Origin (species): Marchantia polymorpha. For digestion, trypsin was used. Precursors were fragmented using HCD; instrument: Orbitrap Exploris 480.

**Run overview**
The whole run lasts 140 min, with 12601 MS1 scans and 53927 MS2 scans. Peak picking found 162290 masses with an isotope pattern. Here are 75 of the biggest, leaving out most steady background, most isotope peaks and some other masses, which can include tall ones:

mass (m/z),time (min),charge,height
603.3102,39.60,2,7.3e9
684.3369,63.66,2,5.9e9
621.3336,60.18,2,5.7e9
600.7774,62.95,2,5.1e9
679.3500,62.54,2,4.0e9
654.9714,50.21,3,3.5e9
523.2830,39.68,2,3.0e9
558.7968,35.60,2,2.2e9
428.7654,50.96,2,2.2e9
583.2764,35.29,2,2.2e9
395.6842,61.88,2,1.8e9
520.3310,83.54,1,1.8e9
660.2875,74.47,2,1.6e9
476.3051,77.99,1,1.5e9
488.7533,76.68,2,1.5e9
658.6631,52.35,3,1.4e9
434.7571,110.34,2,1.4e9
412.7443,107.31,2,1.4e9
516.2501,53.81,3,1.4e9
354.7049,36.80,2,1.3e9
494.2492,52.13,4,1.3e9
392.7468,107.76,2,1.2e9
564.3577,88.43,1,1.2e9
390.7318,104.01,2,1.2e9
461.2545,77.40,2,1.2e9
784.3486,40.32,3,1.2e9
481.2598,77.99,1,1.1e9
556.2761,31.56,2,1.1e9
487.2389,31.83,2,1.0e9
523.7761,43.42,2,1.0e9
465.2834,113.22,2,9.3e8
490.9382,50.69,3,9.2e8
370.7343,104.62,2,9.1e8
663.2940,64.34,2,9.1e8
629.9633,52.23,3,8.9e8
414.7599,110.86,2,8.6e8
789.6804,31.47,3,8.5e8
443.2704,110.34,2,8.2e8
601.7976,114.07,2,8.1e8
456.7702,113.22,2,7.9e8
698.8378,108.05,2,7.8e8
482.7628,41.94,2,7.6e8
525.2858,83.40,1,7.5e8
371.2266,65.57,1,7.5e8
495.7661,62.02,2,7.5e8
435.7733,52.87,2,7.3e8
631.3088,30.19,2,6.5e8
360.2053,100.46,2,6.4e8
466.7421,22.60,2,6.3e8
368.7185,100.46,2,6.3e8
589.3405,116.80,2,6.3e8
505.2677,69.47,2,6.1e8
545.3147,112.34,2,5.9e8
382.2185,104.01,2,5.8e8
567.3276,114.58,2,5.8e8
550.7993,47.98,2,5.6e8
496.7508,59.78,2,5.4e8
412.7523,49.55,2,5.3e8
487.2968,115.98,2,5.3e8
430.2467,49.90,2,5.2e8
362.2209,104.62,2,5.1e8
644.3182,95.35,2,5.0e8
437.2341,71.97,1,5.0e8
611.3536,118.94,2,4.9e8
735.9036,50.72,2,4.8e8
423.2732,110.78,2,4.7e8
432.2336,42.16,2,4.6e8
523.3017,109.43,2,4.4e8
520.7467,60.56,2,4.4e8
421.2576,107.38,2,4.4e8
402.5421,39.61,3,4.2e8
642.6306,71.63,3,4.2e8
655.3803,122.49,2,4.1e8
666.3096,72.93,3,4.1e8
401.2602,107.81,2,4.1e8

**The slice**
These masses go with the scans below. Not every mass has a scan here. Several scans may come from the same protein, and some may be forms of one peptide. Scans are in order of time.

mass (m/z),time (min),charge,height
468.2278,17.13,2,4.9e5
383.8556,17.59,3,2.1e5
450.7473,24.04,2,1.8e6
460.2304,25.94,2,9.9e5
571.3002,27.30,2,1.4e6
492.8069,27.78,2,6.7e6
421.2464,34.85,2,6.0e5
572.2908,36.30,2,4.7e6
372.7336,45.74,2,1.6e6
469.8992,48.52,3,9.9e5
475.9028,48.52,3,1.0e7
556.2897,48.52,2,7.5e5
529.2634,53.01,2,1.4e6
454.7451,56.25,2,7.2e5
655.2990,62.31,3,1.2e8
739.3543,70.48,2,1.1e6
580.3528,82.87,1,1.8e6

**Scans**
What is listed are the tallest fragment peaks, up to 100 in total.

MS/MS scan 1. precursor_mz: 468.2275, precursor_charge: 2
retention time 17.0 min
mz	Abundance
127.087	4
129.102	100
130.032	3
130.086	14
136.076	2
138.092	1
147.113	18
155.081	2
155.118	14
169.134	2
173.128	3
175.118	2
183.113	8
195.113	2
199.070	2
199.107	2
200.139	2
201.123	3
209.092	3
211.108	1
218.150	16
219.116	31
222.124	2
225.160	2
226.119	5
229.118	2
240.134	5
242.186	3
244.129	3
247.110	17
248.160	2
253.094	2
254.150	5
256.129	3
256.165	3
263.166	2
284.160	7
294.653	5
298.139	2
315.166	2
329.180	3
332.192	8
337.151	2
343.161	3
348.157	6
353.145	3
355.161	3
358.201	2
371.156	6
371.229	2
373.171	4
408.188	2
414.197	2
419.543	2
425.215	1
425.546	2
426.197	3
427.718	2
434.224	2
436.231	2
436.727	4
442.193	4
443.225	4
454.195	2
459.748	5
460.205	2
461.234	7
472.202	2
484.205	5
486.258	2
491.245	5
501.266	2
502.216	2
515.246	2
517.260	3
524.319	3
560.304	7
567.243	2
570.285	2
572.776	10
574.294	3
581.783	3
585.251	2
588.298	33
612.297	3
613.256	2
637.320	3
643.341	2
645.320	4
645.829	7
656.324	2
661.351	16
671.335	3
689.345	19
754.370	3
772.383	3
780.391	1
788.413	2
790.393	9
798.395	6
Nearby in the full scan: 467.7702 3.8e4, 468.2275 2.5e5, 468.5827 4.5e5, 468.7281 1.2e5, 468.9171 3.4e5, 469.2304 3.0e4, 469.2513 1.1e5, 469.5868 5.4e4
Fragment annotation: 147.11 y1 | 218.15 y2 | 434.22 y4 | 491.25 y5 | 588.30 y6 | 294.65 y6^2+ | 689.35 y7 | 788.41 y8 | 247.11 b2 | 348.16 b3 | 129.10 y1-H2O | 130.09 y1-NH3 | 200.14 y2-H2O | 201.12 y2-NH3 | 329.18 y3-H2O | 570.29 y6-H2O | 671.34 y7-H2O | 183.11 b2-CH4SO | 284.16 b3-CH4SO | 219.12 a2 | 436.23 precursor-CH4SO^2+ | 256.13 TPG internal | 343.16 TPGS internal | 371.16 PGSE internal | 442.19 PGSEA internal
Best candidate: M[+15.9949]VTPGSEAK, probability 99%

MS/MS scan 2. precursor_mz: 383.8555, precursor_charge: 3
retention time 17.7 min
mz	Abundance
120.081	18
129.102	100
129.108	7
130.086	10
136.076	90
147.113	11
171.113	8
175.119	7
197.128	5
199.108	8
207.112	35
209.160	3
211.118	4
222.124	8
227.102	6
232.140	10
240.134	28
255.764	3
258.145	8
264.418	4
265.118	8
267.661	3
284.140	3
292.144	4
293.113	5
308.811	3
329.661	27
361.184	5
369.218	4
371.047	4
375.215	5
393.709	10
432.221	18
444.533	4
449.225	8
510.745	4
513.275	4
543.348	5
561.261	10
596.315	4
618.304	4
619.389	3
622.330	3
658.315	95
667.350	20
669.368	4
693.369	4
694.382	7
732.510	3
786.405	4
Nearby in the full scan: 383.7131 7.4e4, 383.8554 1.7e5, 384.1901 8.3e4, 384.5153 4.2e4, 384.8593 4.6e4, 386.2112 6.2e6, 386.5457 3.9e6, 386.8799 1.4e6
Fragment annotation: 175.12 y1 | 232.14 y2 | 361.18 y3 | 432.22 y4 | 561.26 y5 | 658.32 y6 | 329.66 y6^2+ | 786.41 y7 | 393.71 y7^2+ | 449.23 y8-H2O^2+ | 207.11 a2 | 199.11 PE-CO internal | 227.10 PE internal | 240.13 EK-H2O internal | 258.15 EK internal | 265.12 YE-CO internal | 293.11 YE internal | 136.08 imm Y
Best candidate: AYEKPEAEGR, probability 99%

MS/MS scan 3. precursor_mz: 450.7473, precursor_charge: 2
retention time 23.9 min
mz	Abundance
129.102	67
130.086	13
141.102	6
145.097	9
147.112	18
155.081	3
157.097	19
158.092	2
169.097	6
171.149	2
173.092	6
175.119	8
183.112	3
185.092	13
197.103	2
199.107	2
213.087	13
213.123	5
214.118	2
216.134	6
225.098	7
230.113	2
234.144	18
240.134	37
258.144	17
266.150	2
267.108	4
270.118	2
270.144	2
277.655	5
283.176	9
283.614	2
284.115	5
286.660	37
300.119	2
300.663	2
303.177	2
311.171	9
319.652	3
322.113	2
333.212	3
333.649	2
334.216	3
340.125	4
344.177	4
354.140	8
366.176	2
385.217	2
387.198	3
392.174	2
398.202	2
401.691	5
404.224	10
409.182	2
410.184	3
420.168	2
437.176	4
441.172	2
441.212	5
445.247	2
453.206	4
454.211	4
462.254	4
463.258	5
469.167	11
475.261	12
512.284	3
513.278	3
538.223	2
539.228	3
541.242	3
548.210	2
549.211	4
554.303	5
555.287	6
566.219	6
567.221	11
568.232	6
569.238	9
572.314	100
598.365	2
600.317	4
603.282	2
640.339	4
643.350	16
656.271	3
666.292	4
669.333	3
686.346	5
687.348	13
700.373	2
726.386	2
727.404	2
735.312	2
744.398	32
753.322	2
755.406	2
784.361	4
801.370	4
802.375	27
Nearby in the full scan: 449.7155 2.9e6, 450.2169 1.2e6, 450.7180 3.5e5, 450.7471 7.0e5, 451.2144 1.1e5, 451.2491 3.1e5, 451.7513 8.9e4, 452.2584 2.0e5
Fragment annotation: 175.12 y1 | 303.18 y3 | 404.22 y4 | 475.26 y5 | 572.31 y6 | 286.66 y6^2+ | 643.35 y7 | 744.40 y8 | 157.10 b2 | 258.14 b3 | 158.09 y1-NH3 | 387.20 y4-NH3 | 554.30 y6-H2O | 555.29 y6-NH3 | 277.66 y6-H2O^2+ | 240.13 b3-H2O | 311.17 b4-H2O | 129.10 a2 | 141.10 AP-CO internal | 145.10 TA-CO internal | 155.08 TA-H2O internal | 169.10 AP internal | 173.09 TA internal | 230.11 ATG internal | 270.14 TAP internal | 398.20 PATGA internal
Best candidate: GVTAPATGAR, probability 99%

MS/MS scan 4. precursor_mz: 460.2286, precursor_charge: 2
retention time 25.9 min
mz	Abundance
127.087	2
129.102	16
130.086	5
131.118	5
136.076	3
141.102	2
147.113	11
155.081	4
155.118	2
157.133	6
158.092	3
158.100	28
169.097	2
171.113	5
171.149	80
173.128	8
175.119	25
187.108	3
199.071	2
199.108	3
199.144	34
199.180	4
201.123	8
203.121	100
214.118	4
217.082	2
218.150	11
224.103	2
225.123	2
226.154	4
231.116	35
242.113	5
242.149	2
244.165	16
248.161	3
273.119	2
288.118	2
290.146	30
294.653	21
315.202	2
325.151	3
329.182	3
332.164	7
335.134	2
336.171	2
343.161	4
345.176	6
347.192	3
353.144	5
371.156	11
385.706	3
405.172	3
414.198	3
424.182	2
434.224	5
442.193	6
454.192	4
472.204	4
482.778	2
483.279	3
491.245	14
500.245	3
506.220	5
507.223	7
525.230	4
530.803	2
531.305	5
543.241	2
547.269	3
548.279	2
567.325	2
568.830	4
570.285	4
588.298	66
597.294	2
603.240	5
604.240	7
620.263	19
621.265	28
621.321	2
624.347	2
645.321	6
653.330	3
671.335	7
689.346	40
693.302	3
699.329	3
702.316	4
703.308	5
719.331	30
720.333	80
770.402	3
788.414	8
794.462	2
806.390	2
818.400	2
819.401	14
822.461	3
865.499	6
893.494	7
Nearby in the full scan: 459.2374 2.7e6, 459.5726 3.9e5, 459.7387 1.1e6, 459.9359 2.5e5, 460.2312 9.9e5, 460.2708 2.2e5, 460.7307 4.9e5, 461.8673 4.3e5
Against scan 1, this peptide measures about 16.00 Da lighter. The peaks in common include that scan's y1, y2, y4, y5, y6, y6^2+, y7 and y8. Shifted by that mass: scan 1's b2 to 231.12, b3 to 332.16.
Fragment annotation: 147.11 y1 | 218.15 y2 | 347.19 y3 | 434.22 y4 | 491.25 y5 | 588.30 y6 | 294.65 y6^2+ | 689.35 y7 | 345.18 y7^2+ | 788.41 y8 | 231.12 b2 | 332.16 b3 | 702.32 b7 | 129.10 y1-H2O | 130.09 y1-NH3 | 201.12 y2-NH3 | 329.18 y3-H2O | 570.29 y6-H2O | 671.34 y7-H2O | 336.17 y7-H2O^2+ | 770.40 y8-H2O | 385.71 y8-H2O^2+ | 203.12 a2 | 224.10 PGS-H2O internal | 242.11 PGS internal | 288.12 SEA internal | 343.16 TPGS internal | 371.16 PGSE internal | 442.19 PGSEA internal
Best candidate: MVTPGSEAK, probability 99%

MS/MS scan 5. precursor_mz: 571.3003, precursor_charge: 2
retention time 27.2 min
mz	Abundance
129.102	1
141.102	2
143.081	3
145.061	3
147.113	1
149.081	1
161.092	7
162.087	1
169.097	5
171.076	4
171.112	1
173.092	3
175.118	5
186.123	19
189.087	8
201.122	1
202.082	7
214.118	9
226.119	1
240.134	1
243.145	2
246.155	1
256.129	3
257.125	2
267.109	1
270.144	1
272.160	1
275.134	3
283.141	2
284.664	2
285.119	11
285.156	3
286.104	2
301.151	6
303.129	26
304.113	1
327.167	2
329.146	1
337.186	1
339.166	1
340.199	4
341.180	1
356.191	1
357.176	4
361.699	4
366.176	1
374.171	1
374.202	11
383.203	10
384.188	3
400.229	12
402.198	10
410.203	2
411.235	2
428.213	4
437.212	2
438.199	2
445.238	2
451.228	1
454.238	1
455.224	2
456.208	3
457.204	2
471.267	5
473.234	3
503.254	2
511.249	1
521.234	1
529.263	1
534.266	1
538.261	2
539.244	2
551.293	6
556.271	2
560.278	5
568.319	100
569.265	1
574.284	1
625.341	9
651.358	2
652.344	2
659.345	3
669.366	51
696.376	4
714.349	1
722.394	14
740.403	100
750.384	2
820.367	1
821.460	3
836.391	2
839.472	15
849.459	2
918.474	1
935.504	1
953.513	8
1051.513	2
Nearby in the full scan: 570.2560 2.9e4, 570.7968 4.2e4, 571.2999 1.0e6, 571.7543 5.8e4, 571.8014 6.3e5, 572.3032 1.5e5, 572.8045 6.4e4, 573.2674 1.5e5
Fragment annotation: 175.12 y1 | 400.23 y4 | 471.27 y5 | 568.32 y6 | 284.66 y6^2+ | 669.37 y7 | 740.40 y8 | 839.47 y9 | 953.51 y10 | 189.09 b2 | 303.13 b3 | 402.20 b4 | 473.23 b5 | 574.28 b6 | 383.20 y4-NH3 | 454.24 y5-NH3 | 551.29 y6-NH3 | 651.36 y7-H2O | 652.34 y7-NH3 | 722.39 y8-H2O | 361.70 y8-H2O^2+ | 821.46 y9-H2O | 411.24 y9-H2O^2+ | 935.50 y10-H2O | 171.08 b2-H2O | 285.12 b3-H2O | 286.10 b3-NH3 | 384.19 b4-H2O | 455.22 b5-H2O | 456.21 b5-NH3 | 556.27 b6-H2O | 161.09 a2 | 275.13 a3 | 374.20 a4 | 445.24 a5 | 141.10 PA-CO internal | 169.10 PA internal | 171.11 VA internal | 173.09 AT internal | 186.12 NV-CO internal | 202.08 SN internal | 214.12 NV internal | 226.12 PAG internal | 240.13 APA internal | 270.14 ATP internal | 272.16 VAT internal | 283.14 SNV-H2O internal | 285.16 NVA internal | 301.15 SNV internal | 337.19 PAPA internal | 341.18 ATPA internal
Best candidate: TSNVATPAPAGR, probability 99%

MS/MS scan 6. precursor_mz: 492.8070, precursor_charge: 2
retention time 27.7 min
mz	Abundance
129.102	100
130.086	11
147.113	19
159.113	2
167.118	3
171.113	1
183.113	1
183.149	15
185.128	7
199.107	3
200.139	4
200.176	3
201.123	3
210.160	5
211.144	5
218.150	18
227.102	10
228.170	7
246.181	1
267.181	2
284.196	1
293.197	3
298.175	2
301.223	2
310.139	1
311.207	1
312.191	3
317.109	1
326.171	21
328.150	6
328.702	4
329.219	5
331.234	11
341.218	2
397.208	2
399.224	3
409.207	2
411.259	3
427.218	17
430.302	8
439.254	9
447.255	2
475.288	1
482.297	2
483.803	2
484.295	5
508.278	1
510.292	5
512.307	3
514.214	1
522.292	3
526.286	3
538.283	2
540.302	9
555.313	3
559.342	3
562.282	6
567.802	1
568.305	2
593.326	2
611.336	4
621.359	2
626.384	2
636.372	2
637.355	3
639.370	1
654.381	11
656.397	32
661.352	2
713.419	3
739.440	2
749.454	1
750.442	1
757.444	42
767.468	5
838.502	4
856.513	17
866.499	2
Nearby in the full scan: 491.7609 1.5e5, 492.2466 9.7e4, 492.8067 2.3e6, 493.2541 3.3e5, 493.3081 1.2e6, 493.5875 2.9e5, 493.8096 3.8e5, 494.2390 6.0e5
Fragment annotation: 147.11 y1 | 218.15 y2 | 331.23 y3 | 430.30 y4 | 559.34 y5 | 656.40 y6 | 328.70 y6^2+ | 757.44 y7 | 856.51 y8 | 228.17 b2 | 329.22 b3 | 555.31 b5 | 654.38 b6 | 767.47 b7 | 838.50 b8 | 129.10 y1-H2O | 130.09 y1-NH3 | 200.14 y2-H2O | 201.12 y2-NH3 | 639.37 y6-NH3 | 739.44 y7-H2O | 210.16 b2-H2O | 211.14 b2-NH3 | 311.21 b3-H2O | 312.19 b3-NH3 | 538.28 b5-NH3 | 636.37 b6-H2O | 637.36 b6-NH3 | 749.45 b7-H2O | 750.44 b7-NH3 | 200.18 a2 | 301.22 a3 | 626.38 a6 | 483.80 precursor-H2O^2+ | 484.30 precursor-NH3^2+ | 171.11 TP-CO internal | 185.13 IA internal | 199.11 TP internal | 227.10 PE internal | 284.20 VIA internal | 298.18 VTP internal | 310.14 TPE-H2O internal | 326.17 PEV internal | 328.15 TPE internal | 427.22 VTPE internal | 439.25 PEVI internal | 510.29 PEVIA internal
Best candidate: KVTPEVIAK, probability 99%

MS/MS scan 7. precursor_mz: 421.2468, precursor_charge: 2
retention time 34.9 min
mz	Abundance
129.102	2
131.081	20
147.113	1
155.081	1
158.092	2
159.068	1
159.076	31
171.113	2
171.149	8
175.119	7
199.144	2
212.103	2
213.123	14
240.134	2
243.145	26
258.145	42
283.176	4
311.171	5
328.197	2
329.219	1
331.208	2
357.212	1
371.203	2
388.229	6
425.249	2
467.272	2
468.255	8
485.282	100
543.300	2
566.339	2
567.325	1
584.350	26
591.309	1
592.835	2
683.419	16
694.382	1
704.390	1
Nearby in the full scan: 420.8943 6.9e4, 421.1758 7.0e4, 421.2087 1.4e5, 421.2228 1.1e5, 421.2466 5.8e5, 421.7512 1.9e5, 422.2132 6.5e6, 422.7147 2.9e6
Fragment annotation: 175.12 y1 | 331.21 y3 | 388.23 y4 | 485.28 y5 | 243.15 y5^2+ | 584.35 y6 | 683.42 y7 | 159.08 b2 | 258.15 b3 | 357.21 b4 | 158.09 y1-NH3 | 371.20 y4-NH3 | 468.26 y5-NH3 | 567.33 y6-NH3 | 240.13 b3-H2O | 131.08 a2 | 329.22 a4 | 155.08 PG internal | 171.11 AV internal | 171.15 VV-CO internal | 199.14 VV internal | 212.10 PGG internal | 311.17 VPGG internal
Best candidate: SAVVPGGVR, probability 99%

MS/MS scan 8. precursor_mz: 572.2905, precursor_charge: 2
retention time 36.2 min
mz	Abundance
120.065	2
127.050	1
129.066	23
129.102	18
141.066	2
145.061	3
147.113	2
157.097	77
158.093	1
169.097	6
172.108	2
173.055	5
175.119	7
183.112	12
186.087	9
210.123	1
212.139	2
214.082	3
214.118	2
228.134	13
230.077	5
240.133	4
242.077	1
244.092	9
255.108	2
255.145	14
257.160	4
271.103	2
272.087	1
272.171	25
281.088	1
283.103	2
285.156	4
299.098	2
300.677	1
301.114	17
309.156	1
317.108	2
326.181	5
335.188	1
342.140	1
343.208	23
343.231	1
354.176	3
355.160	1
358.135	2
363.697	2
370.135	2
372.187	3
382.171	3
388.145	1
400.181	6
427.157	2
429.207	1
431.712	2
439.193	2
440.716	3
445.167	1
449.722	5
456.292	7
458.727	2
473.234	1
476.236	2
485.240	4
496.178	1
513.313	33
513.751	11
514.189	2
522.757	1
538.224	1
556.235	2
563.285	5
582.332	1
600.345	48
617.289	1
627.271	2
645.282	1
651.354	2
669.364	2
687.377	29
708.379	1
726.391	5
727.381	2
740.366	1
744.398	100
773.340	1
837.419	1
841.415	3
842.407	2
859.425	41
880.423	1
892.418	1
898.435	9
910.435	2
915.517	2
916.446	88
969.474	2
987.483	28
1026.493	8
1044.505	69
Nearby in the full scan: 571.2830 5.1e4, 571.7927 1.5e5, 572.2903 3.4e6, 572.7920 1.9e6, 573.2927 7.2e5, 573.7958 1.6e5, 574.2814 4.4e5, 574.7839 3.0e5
Fragment annotation: 175.12 y1 | 272.17 y2 | 343.21 y3 | 456.29 y4 | 513.31 y5 | 600.35 y6 | 300.68 y6^2+ | 687.38 y7 | 744.40 y8 | 859.43 y9 | 916.45 y10 | 458.73 y10^2+ | 987.48 y11 | 1044.51 y12 | 522.76 y12^2+ | 157.10 b2 | 228.13 b3 | 285.16 b4 | 400.18 b5 | 158.09 y1-NH3 | 255.15 y2-NH3 | 326.18 y3-NH3 | 582.33 y6-H2O | 669.36 y7-H2O | 335.19 y7-H2O^2+ | 726.39 y8-H2O | 363.70 y8-H2O^2+ | 841.42 y9-H2O | 898.44 y10-H2O | 449.72 y10-H2O^2+ | 485.24 y11-H2O^2+ | 1026.49 y12-H2O | 513.75 y12-H2O^2+ | 210.12 b3-H2O | 382.17 b5-H2O | 439.19 b6-H2O | 129.10 a2 | 257.16 a4 | 372.19 a5 | 563.29 precursor-H2O^2+ | 127.05 GS-H2O internal | 129.07 GA internal | 145.06 GS internal | 169.10 AP internal | 173.06 GD internal | 186.09 GAG internal | 230.08 GDG internal | 244.09 AGD internal | 301.11 GAGD internal | 317.11 GDGS internal
Best candidate: VGAGDGSSGLAPR, probability 99%

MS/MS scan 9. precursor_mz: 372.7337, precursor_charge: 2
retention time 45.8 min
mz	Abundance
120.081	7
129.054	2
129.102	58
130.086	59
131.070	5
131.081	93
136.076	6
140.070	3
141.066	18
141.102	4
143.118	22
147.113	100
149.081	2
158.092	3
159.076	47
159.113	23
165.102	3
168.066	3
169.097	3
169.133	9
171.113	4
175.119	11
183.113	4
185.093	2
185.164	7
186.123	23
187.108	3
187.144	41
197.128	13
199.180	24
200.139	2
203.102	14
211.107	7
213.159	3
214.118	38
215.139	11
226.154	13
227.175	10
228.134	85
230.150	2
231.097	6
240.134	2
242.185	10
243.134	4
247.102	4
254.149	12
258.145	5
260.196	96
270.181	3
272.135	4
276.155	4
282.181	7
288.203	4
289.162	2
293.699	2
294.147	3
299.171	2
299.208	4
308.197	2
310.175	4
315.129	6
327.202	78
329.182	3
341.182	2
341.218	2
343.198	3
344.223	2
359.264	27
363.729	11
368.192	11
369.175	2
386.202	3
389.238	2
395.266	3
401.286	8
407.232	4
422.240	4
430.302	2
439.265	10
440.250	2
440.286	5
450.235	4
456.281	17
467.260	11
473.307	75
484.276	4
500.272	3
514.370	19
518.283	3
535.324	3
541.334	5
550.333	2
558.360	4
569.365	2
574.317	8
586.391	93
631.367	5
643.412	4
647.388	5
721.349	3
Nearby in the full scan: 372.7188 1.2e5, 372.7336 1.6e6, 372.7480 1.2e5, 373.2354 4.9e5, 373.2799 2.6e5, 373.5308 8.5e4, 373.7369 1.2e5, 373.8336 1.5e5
Fragment annotation: 147.11 y1 | 260.20 y2 | 359.26 y3 | 473.31 y4 | 586.39 y5 | 293.70 y5^2+ | 344.22 y6^2+ | 159.08 b2 | 386.20 b4 | 129.10 y1-H2O | 130.09 y1-NH3 | 242.19 y2-H2O | 456.28 y4-NH3 | 569.37 y5-NH3 | 141.07 b2-H2O | 254.15 b3-H2O | 368.19 b4-H2O | 369.18 b4-NH3 | 467.26 b5-H2O | 131.08 a2 | 363.73 precursor-H2O^2+ | 185.16 VL-CO internal | 186.12 NV-CO internal | 187.14 TL-CO internal | 197.13 TL-H2O internal | 200.14 LN-CO internal | 213.16 VL internal | 214.12 NV internal | 215.14 TL internal | 228.13 LN internal | 327.20 LNV internal | 329.18 TLN internal | 440.29 LNVL internal
Best candidate: GTLNVLK, probability 99%

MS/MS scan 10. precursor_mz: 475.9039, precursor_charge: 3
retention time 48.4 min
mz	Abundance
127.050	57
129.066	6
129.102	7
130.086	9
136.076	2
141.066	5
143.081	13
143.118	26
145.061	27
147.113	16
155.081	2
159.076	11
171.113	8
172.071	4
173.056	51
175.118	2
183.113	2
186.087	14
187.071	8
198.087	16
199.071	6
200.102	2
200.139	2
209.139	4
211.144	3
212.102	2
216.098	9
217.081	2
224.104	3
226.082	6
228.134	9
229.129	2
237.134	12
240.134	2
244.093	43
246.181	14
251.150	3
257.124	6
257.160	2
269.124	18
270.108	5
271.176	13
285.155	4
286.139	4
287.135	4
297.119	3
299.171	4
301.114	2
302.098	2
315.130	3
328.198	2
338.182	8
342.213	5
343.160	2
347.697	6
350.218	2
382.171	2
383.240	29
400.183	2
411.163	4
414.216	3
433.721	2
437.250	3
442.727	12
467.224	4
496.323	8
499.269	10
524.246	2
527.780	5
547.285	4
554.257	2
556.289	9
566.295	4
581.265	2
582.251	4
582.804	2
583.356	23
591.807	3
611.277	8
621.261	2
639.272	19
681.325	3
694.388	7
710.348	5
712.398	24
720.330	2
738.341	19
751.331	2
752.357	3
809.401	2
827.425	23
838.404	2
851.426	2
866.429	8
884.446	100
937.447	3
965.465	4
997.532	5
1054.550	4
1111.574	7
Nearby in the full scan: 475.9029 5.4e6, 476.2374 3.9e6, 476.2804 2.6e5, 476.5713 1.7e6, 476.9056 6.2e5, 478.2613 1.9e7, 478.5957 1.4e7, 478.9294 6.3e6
Fragment annotation: 147.11 y1 | 246.18 y2 | 383.24 y3 | 496.32 y4 | 583.36 y5 | 712.40 y6 | 827.43 y7 | 414.22 y7^2+ | 884.45 y8 | 442.73 y8^2+ | 997.53 y9 | 499.27 y9^2+ | 1054.55 y10 | 527.78 y10^2+ | 1111.57 y11 | 556.29 y11^2+ | 591.81 y12^2+ | 173.06 b2 | 244.09 b3 | 315.13 b4 | 129.10 y1-H2O | 130.09 y1-NH3 | 694.39 y6-H2O | 347.70 y6-H2O^2+ | 866.43 y8-H2O | 433.72 y8-H2O^2+ | 547.29 y11-H2O^2+ | 582.80 y12-H2O^2+ | 226.08 b3-H2O | 297.12 b4-H2O | 411.16 b6-H2O | 524.25 b7-H2O | 581.27 b8-H2O | 145.06 a2 | 216.10 a3 | 287.14 a4 | 129.07 AG internal | 143.08 AA internal | 143.12 GL-CO internal | 159.08 DA-CO internal | 171.11 GL internal | 186.09 AGG internal | 187.07 DA internal | 199.07 ES-H2O internal | 200.10 AAG internal | 209.14 HV-CO internal | 217.08 ES internal | 228.13 GGL internal | 237.13 HV internal | 251.15 LH internal | 257.12 AAGG internal | 285.16 GGLG internal | 286.14 LGD internal | 299.17 AGGL internal | 302.10 GDE internal | 338.18 SLH internal | 343.16 GLGD internal | 350.22 LHV internal | 437.25 SLHV internal | 467.22 ESLH internal
Best candidate: GDAAGGLGDESLHVK, probability 99%

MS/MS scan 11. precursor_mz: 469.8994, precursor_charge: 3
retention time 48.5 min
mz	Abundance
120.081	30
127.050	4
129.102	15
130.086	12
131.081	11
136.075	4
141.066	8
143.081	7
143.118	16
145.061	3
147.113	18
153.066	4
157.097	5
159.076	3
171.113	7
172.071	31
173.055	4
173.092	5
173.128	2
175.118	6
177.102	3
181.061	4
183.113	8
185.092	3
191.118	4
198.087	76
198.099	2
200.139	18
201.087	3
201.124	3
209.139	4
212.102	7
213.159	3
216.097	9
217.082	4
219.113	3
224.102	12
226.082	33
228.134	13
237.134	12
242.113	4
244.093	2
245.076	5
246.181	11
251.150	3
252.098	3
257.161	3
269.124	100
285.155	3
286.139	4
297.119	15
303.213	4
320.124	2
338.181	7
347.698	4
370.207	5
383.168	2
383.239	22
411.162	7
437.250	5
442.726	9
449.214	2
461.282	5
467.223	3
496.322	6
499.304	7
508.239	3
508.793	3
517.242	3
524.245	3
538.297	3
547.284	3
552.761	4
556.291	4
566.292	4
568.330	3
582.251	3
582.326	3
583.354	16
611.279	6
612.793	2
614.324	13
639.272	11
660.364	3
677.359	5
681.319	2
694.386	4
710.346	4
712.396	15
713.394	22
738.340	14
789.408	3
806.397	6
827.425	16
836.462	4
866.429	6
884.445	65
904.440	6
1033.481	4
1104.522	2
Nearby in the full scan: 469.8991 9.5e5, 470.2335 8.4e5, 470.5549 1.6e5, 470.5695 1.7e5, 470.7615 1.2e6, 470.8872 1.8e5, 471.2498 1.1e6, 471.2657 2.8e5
Fragment annotation: none made
Best candidate: no peptide assigned

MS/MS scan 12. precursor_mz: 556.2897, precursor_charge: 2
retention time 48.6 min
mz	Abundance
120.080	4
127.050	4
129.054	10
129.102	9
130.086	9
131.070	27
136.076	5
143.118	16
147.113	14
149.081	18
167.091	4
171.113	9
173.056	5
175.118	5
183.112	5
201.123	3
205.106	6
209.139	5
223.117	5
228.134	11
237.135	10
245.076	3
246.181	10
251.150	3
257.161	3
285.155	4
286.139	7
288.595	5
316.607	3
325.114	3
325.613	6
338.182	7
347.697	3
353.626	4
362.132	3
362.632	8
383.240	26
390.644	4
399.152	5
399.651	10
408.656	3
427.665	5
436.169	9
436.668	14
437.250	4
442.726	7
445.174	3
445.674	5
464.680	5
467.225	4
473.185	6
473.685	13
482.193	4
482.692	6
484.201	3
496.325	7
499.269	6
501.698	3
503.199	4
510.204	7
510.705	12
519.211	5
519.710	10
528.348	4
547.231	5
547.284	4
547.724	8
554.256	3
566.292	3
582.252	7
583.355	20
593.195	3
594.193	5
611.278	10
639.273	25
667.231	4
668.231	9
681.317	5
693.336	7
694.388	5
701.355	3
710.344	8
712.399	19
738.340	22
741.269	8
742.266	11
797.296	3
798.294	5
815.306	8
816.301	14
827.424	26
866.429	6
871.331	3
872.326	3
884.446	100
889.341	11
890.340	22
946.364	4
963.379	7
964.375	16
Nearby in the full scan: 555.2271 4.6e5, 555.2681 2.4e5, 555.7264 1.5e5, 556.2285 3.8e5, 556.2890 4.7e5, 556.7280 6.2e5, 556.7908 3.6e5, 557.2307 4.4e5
Against scan 10, this peptide measures about 314.13 Da lighter. The two peak together, so the shorter may have broken off the longer in the ion source. Shared peaks include that scan's y3, y4, y5, y6, y7, y8, y8^2+ and y9^2+.
Fragment annotation: 147.11 y1 | 246.18 y2 | 383.24 y3 | 496.33 y4 | 583.36 y5 | 712.40 y6 | 827.42 y7 | 884.45 y8 | 442.73 y8^2+ | 499.27 y9^2+ | 228.13 b3 | 285.16 b4 | 129.10 y1-H2O | 130.09 y1-NH3 | 694.39 y6-H2O | 347.70 y6-H2O^2+ | 866.43 y8-H2O | 257.16 a4 | 547.28 precursor-H2O^2+ | 286.14 LGD internal | 338.18 SLH internal | 437.25 SLHV internal | 467.23 ESLH internal
Best candidate: GGLGDESLHVK, probability 99%

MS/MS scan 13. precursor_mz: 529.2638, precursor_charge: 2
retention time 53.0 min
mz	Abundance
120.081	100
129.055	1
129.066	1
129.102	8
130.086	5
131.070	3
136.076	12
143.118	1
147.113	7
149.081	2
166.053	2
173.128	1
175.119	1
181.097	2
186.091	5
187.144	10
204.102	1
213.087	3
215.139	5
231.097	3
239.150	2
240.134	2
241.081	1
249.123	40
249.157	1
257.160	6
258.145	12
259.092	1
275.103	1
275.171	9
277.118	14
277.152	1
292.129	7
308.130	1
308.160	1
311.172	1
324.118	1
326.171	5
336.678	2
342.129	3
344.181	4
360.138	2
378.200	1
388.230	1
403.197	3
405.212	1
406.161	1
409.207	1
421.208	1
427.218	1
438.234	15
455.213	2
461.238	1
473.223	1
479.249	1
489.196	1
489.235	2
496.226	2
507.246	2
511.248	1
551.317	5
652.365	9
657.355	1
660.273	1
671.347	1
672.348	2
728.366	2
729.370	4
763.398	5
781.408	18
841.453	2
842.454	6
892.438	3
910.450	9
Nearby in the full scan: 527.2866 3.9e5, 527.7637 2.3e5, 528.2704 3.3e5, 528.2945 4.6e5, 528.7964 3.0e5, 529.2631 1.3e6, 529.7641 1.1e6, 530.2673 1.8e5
Fragment annotation: 147.11 y1 | 275.17 y2 | 438.23 y3 | 551.32 y4 | 652.37 y5 | 781.41 y6 | 910.45 y7 | 277.12 b2 | 406.16 b3 | 129.10 y1-H2O | 130.09 y1-NH3 | 257.16 y2-H2O | 258.15 y2-NH3 | 421.21 y3-NH3 | 763.40 y6-H2O | 892.44 y7-H2O | 489.20 b4-H2O | 249.12 a2 | 187.14 TL-CO internal | 213.09 ET-H2O internal | 215.14 TL internal | 231.10 ET internal | 241.08 EE-H2O internal | 249.16 LY-CO internal | 259.09 EE internal | 277.15 LY internal | 292.13 YQ internal | 326.17 ETL-H2O internal | 342.13 EET-H2O internal | 344.18 ETL internal | 360.14 EET internal | 378.20 TLY internal | 405.21 LYQ internal | 473.22 EETL internal | 507.25 ETLY internal | 120.08 imm F | 136.08 imm Y
Best candidate: FEETLYQK, probability 99%

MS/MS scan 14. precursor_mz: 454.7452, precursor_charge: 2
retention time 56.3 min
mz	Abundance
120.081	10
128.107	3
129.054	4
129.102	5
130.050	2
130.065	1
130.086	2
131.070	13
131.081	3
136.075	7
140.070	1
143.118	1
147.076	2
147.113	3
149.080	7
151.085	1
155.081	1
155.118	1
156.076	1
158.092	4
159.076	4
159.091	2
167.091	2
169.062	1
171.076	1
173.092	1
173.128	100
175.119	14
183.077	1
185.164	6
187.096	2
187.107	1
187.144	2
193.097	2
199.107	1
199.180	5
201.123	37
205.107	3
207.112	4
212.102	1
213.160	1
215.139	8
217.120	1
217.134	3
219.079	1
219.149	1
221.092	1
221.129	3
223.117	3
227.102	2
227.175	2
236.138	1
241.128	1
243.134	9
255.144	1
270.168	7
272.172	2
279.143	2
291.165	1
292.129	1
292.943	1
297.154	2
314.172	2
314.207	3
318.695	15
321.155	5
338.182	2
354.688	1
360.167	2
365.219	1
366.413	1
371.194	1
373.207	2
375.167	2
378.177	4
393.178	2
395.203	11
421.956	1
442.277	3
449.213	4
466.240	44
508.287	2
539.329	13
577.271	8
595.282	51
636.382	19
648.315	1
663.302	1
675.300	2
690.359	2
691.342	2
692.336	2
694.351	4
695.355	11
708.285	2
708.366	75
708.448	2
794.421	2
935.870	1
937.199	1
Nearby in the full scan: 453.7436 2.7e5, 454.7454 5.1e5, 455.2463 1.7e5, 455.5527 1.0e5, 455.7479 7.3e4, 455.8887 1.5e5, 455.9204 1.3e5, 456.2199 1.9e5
Fragment annotation: 175.12 y1 | 338.18 y2 | 395.20 y3 | 466.24 y4 | 595.28 y5 | 708.37 y6 | 354.69 y6^2+ | 201.12 b2 | 314.21 b3 | 158.09 y1-NH3 | 321.16 y2-NH3 | 378.18 y3-NH3 | 449.21 y4-NH3 | 577.27 y5-H2O | 690.36 y6-H2O | 691.34 y6-NH3 | 173.13 a2 | 193.10 GY-CO internal | 199.18 LL-CO internal | 215.14 LE-CO internal | 221.09 GY internal | 227.18 LL internal | 243.13 LE internal | 292.13 AGY internal | 314.17 LEA internal | 371.19 LEAG internal | 136.08 imm Y
Best candidate: SLLEAGYR, probability 99%

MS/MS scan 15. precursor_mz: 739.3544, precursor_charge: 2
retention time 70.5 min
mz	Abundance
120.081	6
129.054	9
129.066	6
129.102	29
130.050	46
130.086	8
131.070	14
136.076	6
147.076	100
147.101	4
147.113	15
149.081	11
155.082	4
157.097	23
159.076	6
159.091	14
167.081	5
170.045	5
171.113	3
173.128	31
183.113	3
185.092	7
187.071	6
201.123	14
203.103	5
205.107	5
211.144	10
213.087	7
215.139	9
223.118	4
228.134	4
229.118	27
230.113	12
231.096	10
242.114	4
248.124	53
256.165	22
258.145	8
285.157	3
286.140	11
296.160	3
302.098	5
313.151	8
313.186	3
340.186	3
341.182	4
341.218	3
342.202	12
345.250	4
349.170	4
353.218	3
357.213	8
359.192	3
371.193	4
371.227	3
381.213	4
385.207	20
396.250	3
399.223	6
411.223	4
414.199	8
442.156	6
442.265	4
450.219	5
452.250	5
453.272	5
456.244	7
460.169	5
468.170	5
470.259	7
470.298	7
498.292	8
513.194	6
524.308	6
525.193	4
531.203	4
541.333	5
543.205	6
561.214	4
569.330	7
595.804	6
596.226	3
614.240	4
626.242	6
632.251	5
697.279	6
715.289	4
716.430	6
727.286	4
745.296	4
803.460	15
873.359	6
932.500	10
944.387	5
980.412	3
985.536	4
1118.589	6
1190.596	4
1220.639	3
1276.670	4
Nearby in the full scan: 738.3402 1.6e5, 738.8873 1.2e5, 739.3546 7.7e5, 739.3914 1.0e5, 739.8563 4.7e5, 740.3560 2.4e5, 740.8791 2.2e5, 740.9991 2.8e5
Fragment annotation: 147.08 y1 | 248.12 y2 | 349.17 y3 | 450.22 y4 | 980.41 y10 | 157.10 b2 | 256.17 b3 | 385.21 b4 | 498.29 b5 | 569.33 b6 | 129.07 y1-H2O | 130.05 y1-NH3 | 230.11 y2-H2O | 231.10 y2-NH3 | 129.10 a2 | 357.21 a4 | 470.30 a5 | 541.33 a6 | 302.10 DGE internal | 342.20 VEL internal | 371.19 ELAG internal
Best candidate: GVVELAGTDGETTTQ, probability 99%

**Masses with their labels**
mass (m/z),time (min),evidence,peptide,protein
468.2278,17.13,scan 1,M[+15.9949]VTPGSEAK,Fructose-bisphosphate aldolase (A0A2R6X7T8)
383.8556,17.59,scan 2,AYEKPEAEGR,NAD-dependent epimerase/dehydratase domain-containing protein (A0A176W0A0)
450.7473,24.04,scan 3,GVTAPATGAR,Serine/threonine protein phosphatase 2A regulatory subunit (A0AAF6AVI6)
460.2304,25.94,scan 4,MVTPGSEAK,Fructose-bisphosphate aldolase (A0A2R6X7T8)
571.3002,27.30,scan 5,TSNVATPAPAGR,Serine/threonine protein phosphatase 2A regulatory subunit (A0AAF6AVI6)
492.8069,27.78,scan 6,KVTPEVIAK,Fructose-bisphosphate aldolase (A0A2R6X7T8)
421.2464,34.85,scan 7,SAVVPGGVR,Serine hydroxymethyltransferase (A0A176WFM8)
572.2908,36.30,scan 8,VGAGDGSSGLAPR,Major facilitator superfamily (MFS) profile domain-containing protein (A0AAF6B5G1)
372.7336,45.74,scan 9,GTLNVLK,NAD-dependent epimerase/dehydratase domain-containing protein (A0A176W0A0)
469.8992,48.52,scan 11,no label,-
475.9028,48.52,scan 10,GDAAGGLGDESLHVK,Fructose-bisphosphate aldolase (A0A2R6X7T8)
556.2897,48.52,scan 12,GGLGDESLHVK,Fructose-bisphosphate aldolase (A0A2R6X7T8)
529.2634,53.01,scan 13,FEETLYQK,Fructose-bisphosphate aldolase (A0A2R6X7T8)
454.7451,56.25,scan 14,SLLEAGYR,NAD-dependent epimerase/dehydratase domain-containing protein (A0A176W0A0)
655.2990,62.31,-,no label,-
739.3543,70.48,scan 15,GVVELAGTDGETTTQ,Fructose-bisphosphate aldolase (A0A2R6X7T8)
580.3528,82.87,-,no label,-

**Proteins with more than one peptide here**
- Scans 1, 4, 6, 10, 12, 13 and 15: 6 peptides of Fructose-bisphosphate aldolase (MARPO_0031s0128, A0A2R6X7T8). These scans cover residues 75-82, 107-121, 228-245 and 339-353 of its 357 residues.
- Scans 2, 9 and 14: 3 peptides of NAD-dependent epimerase/dehydratase domain-containing protein (AXG93_815s1630, A0A176W0A0). These scans cover residues 30-37, 112-118 and 245-254 of its 327 residues.
- Scans 3 and 5: 2 peptides of Serine/threonine protein phosphatase 2A regulatory subunit (Mp_1g29380, A0AAF6AVI6). These scans cover residues 58-67 and 75-86 of its 554 residues.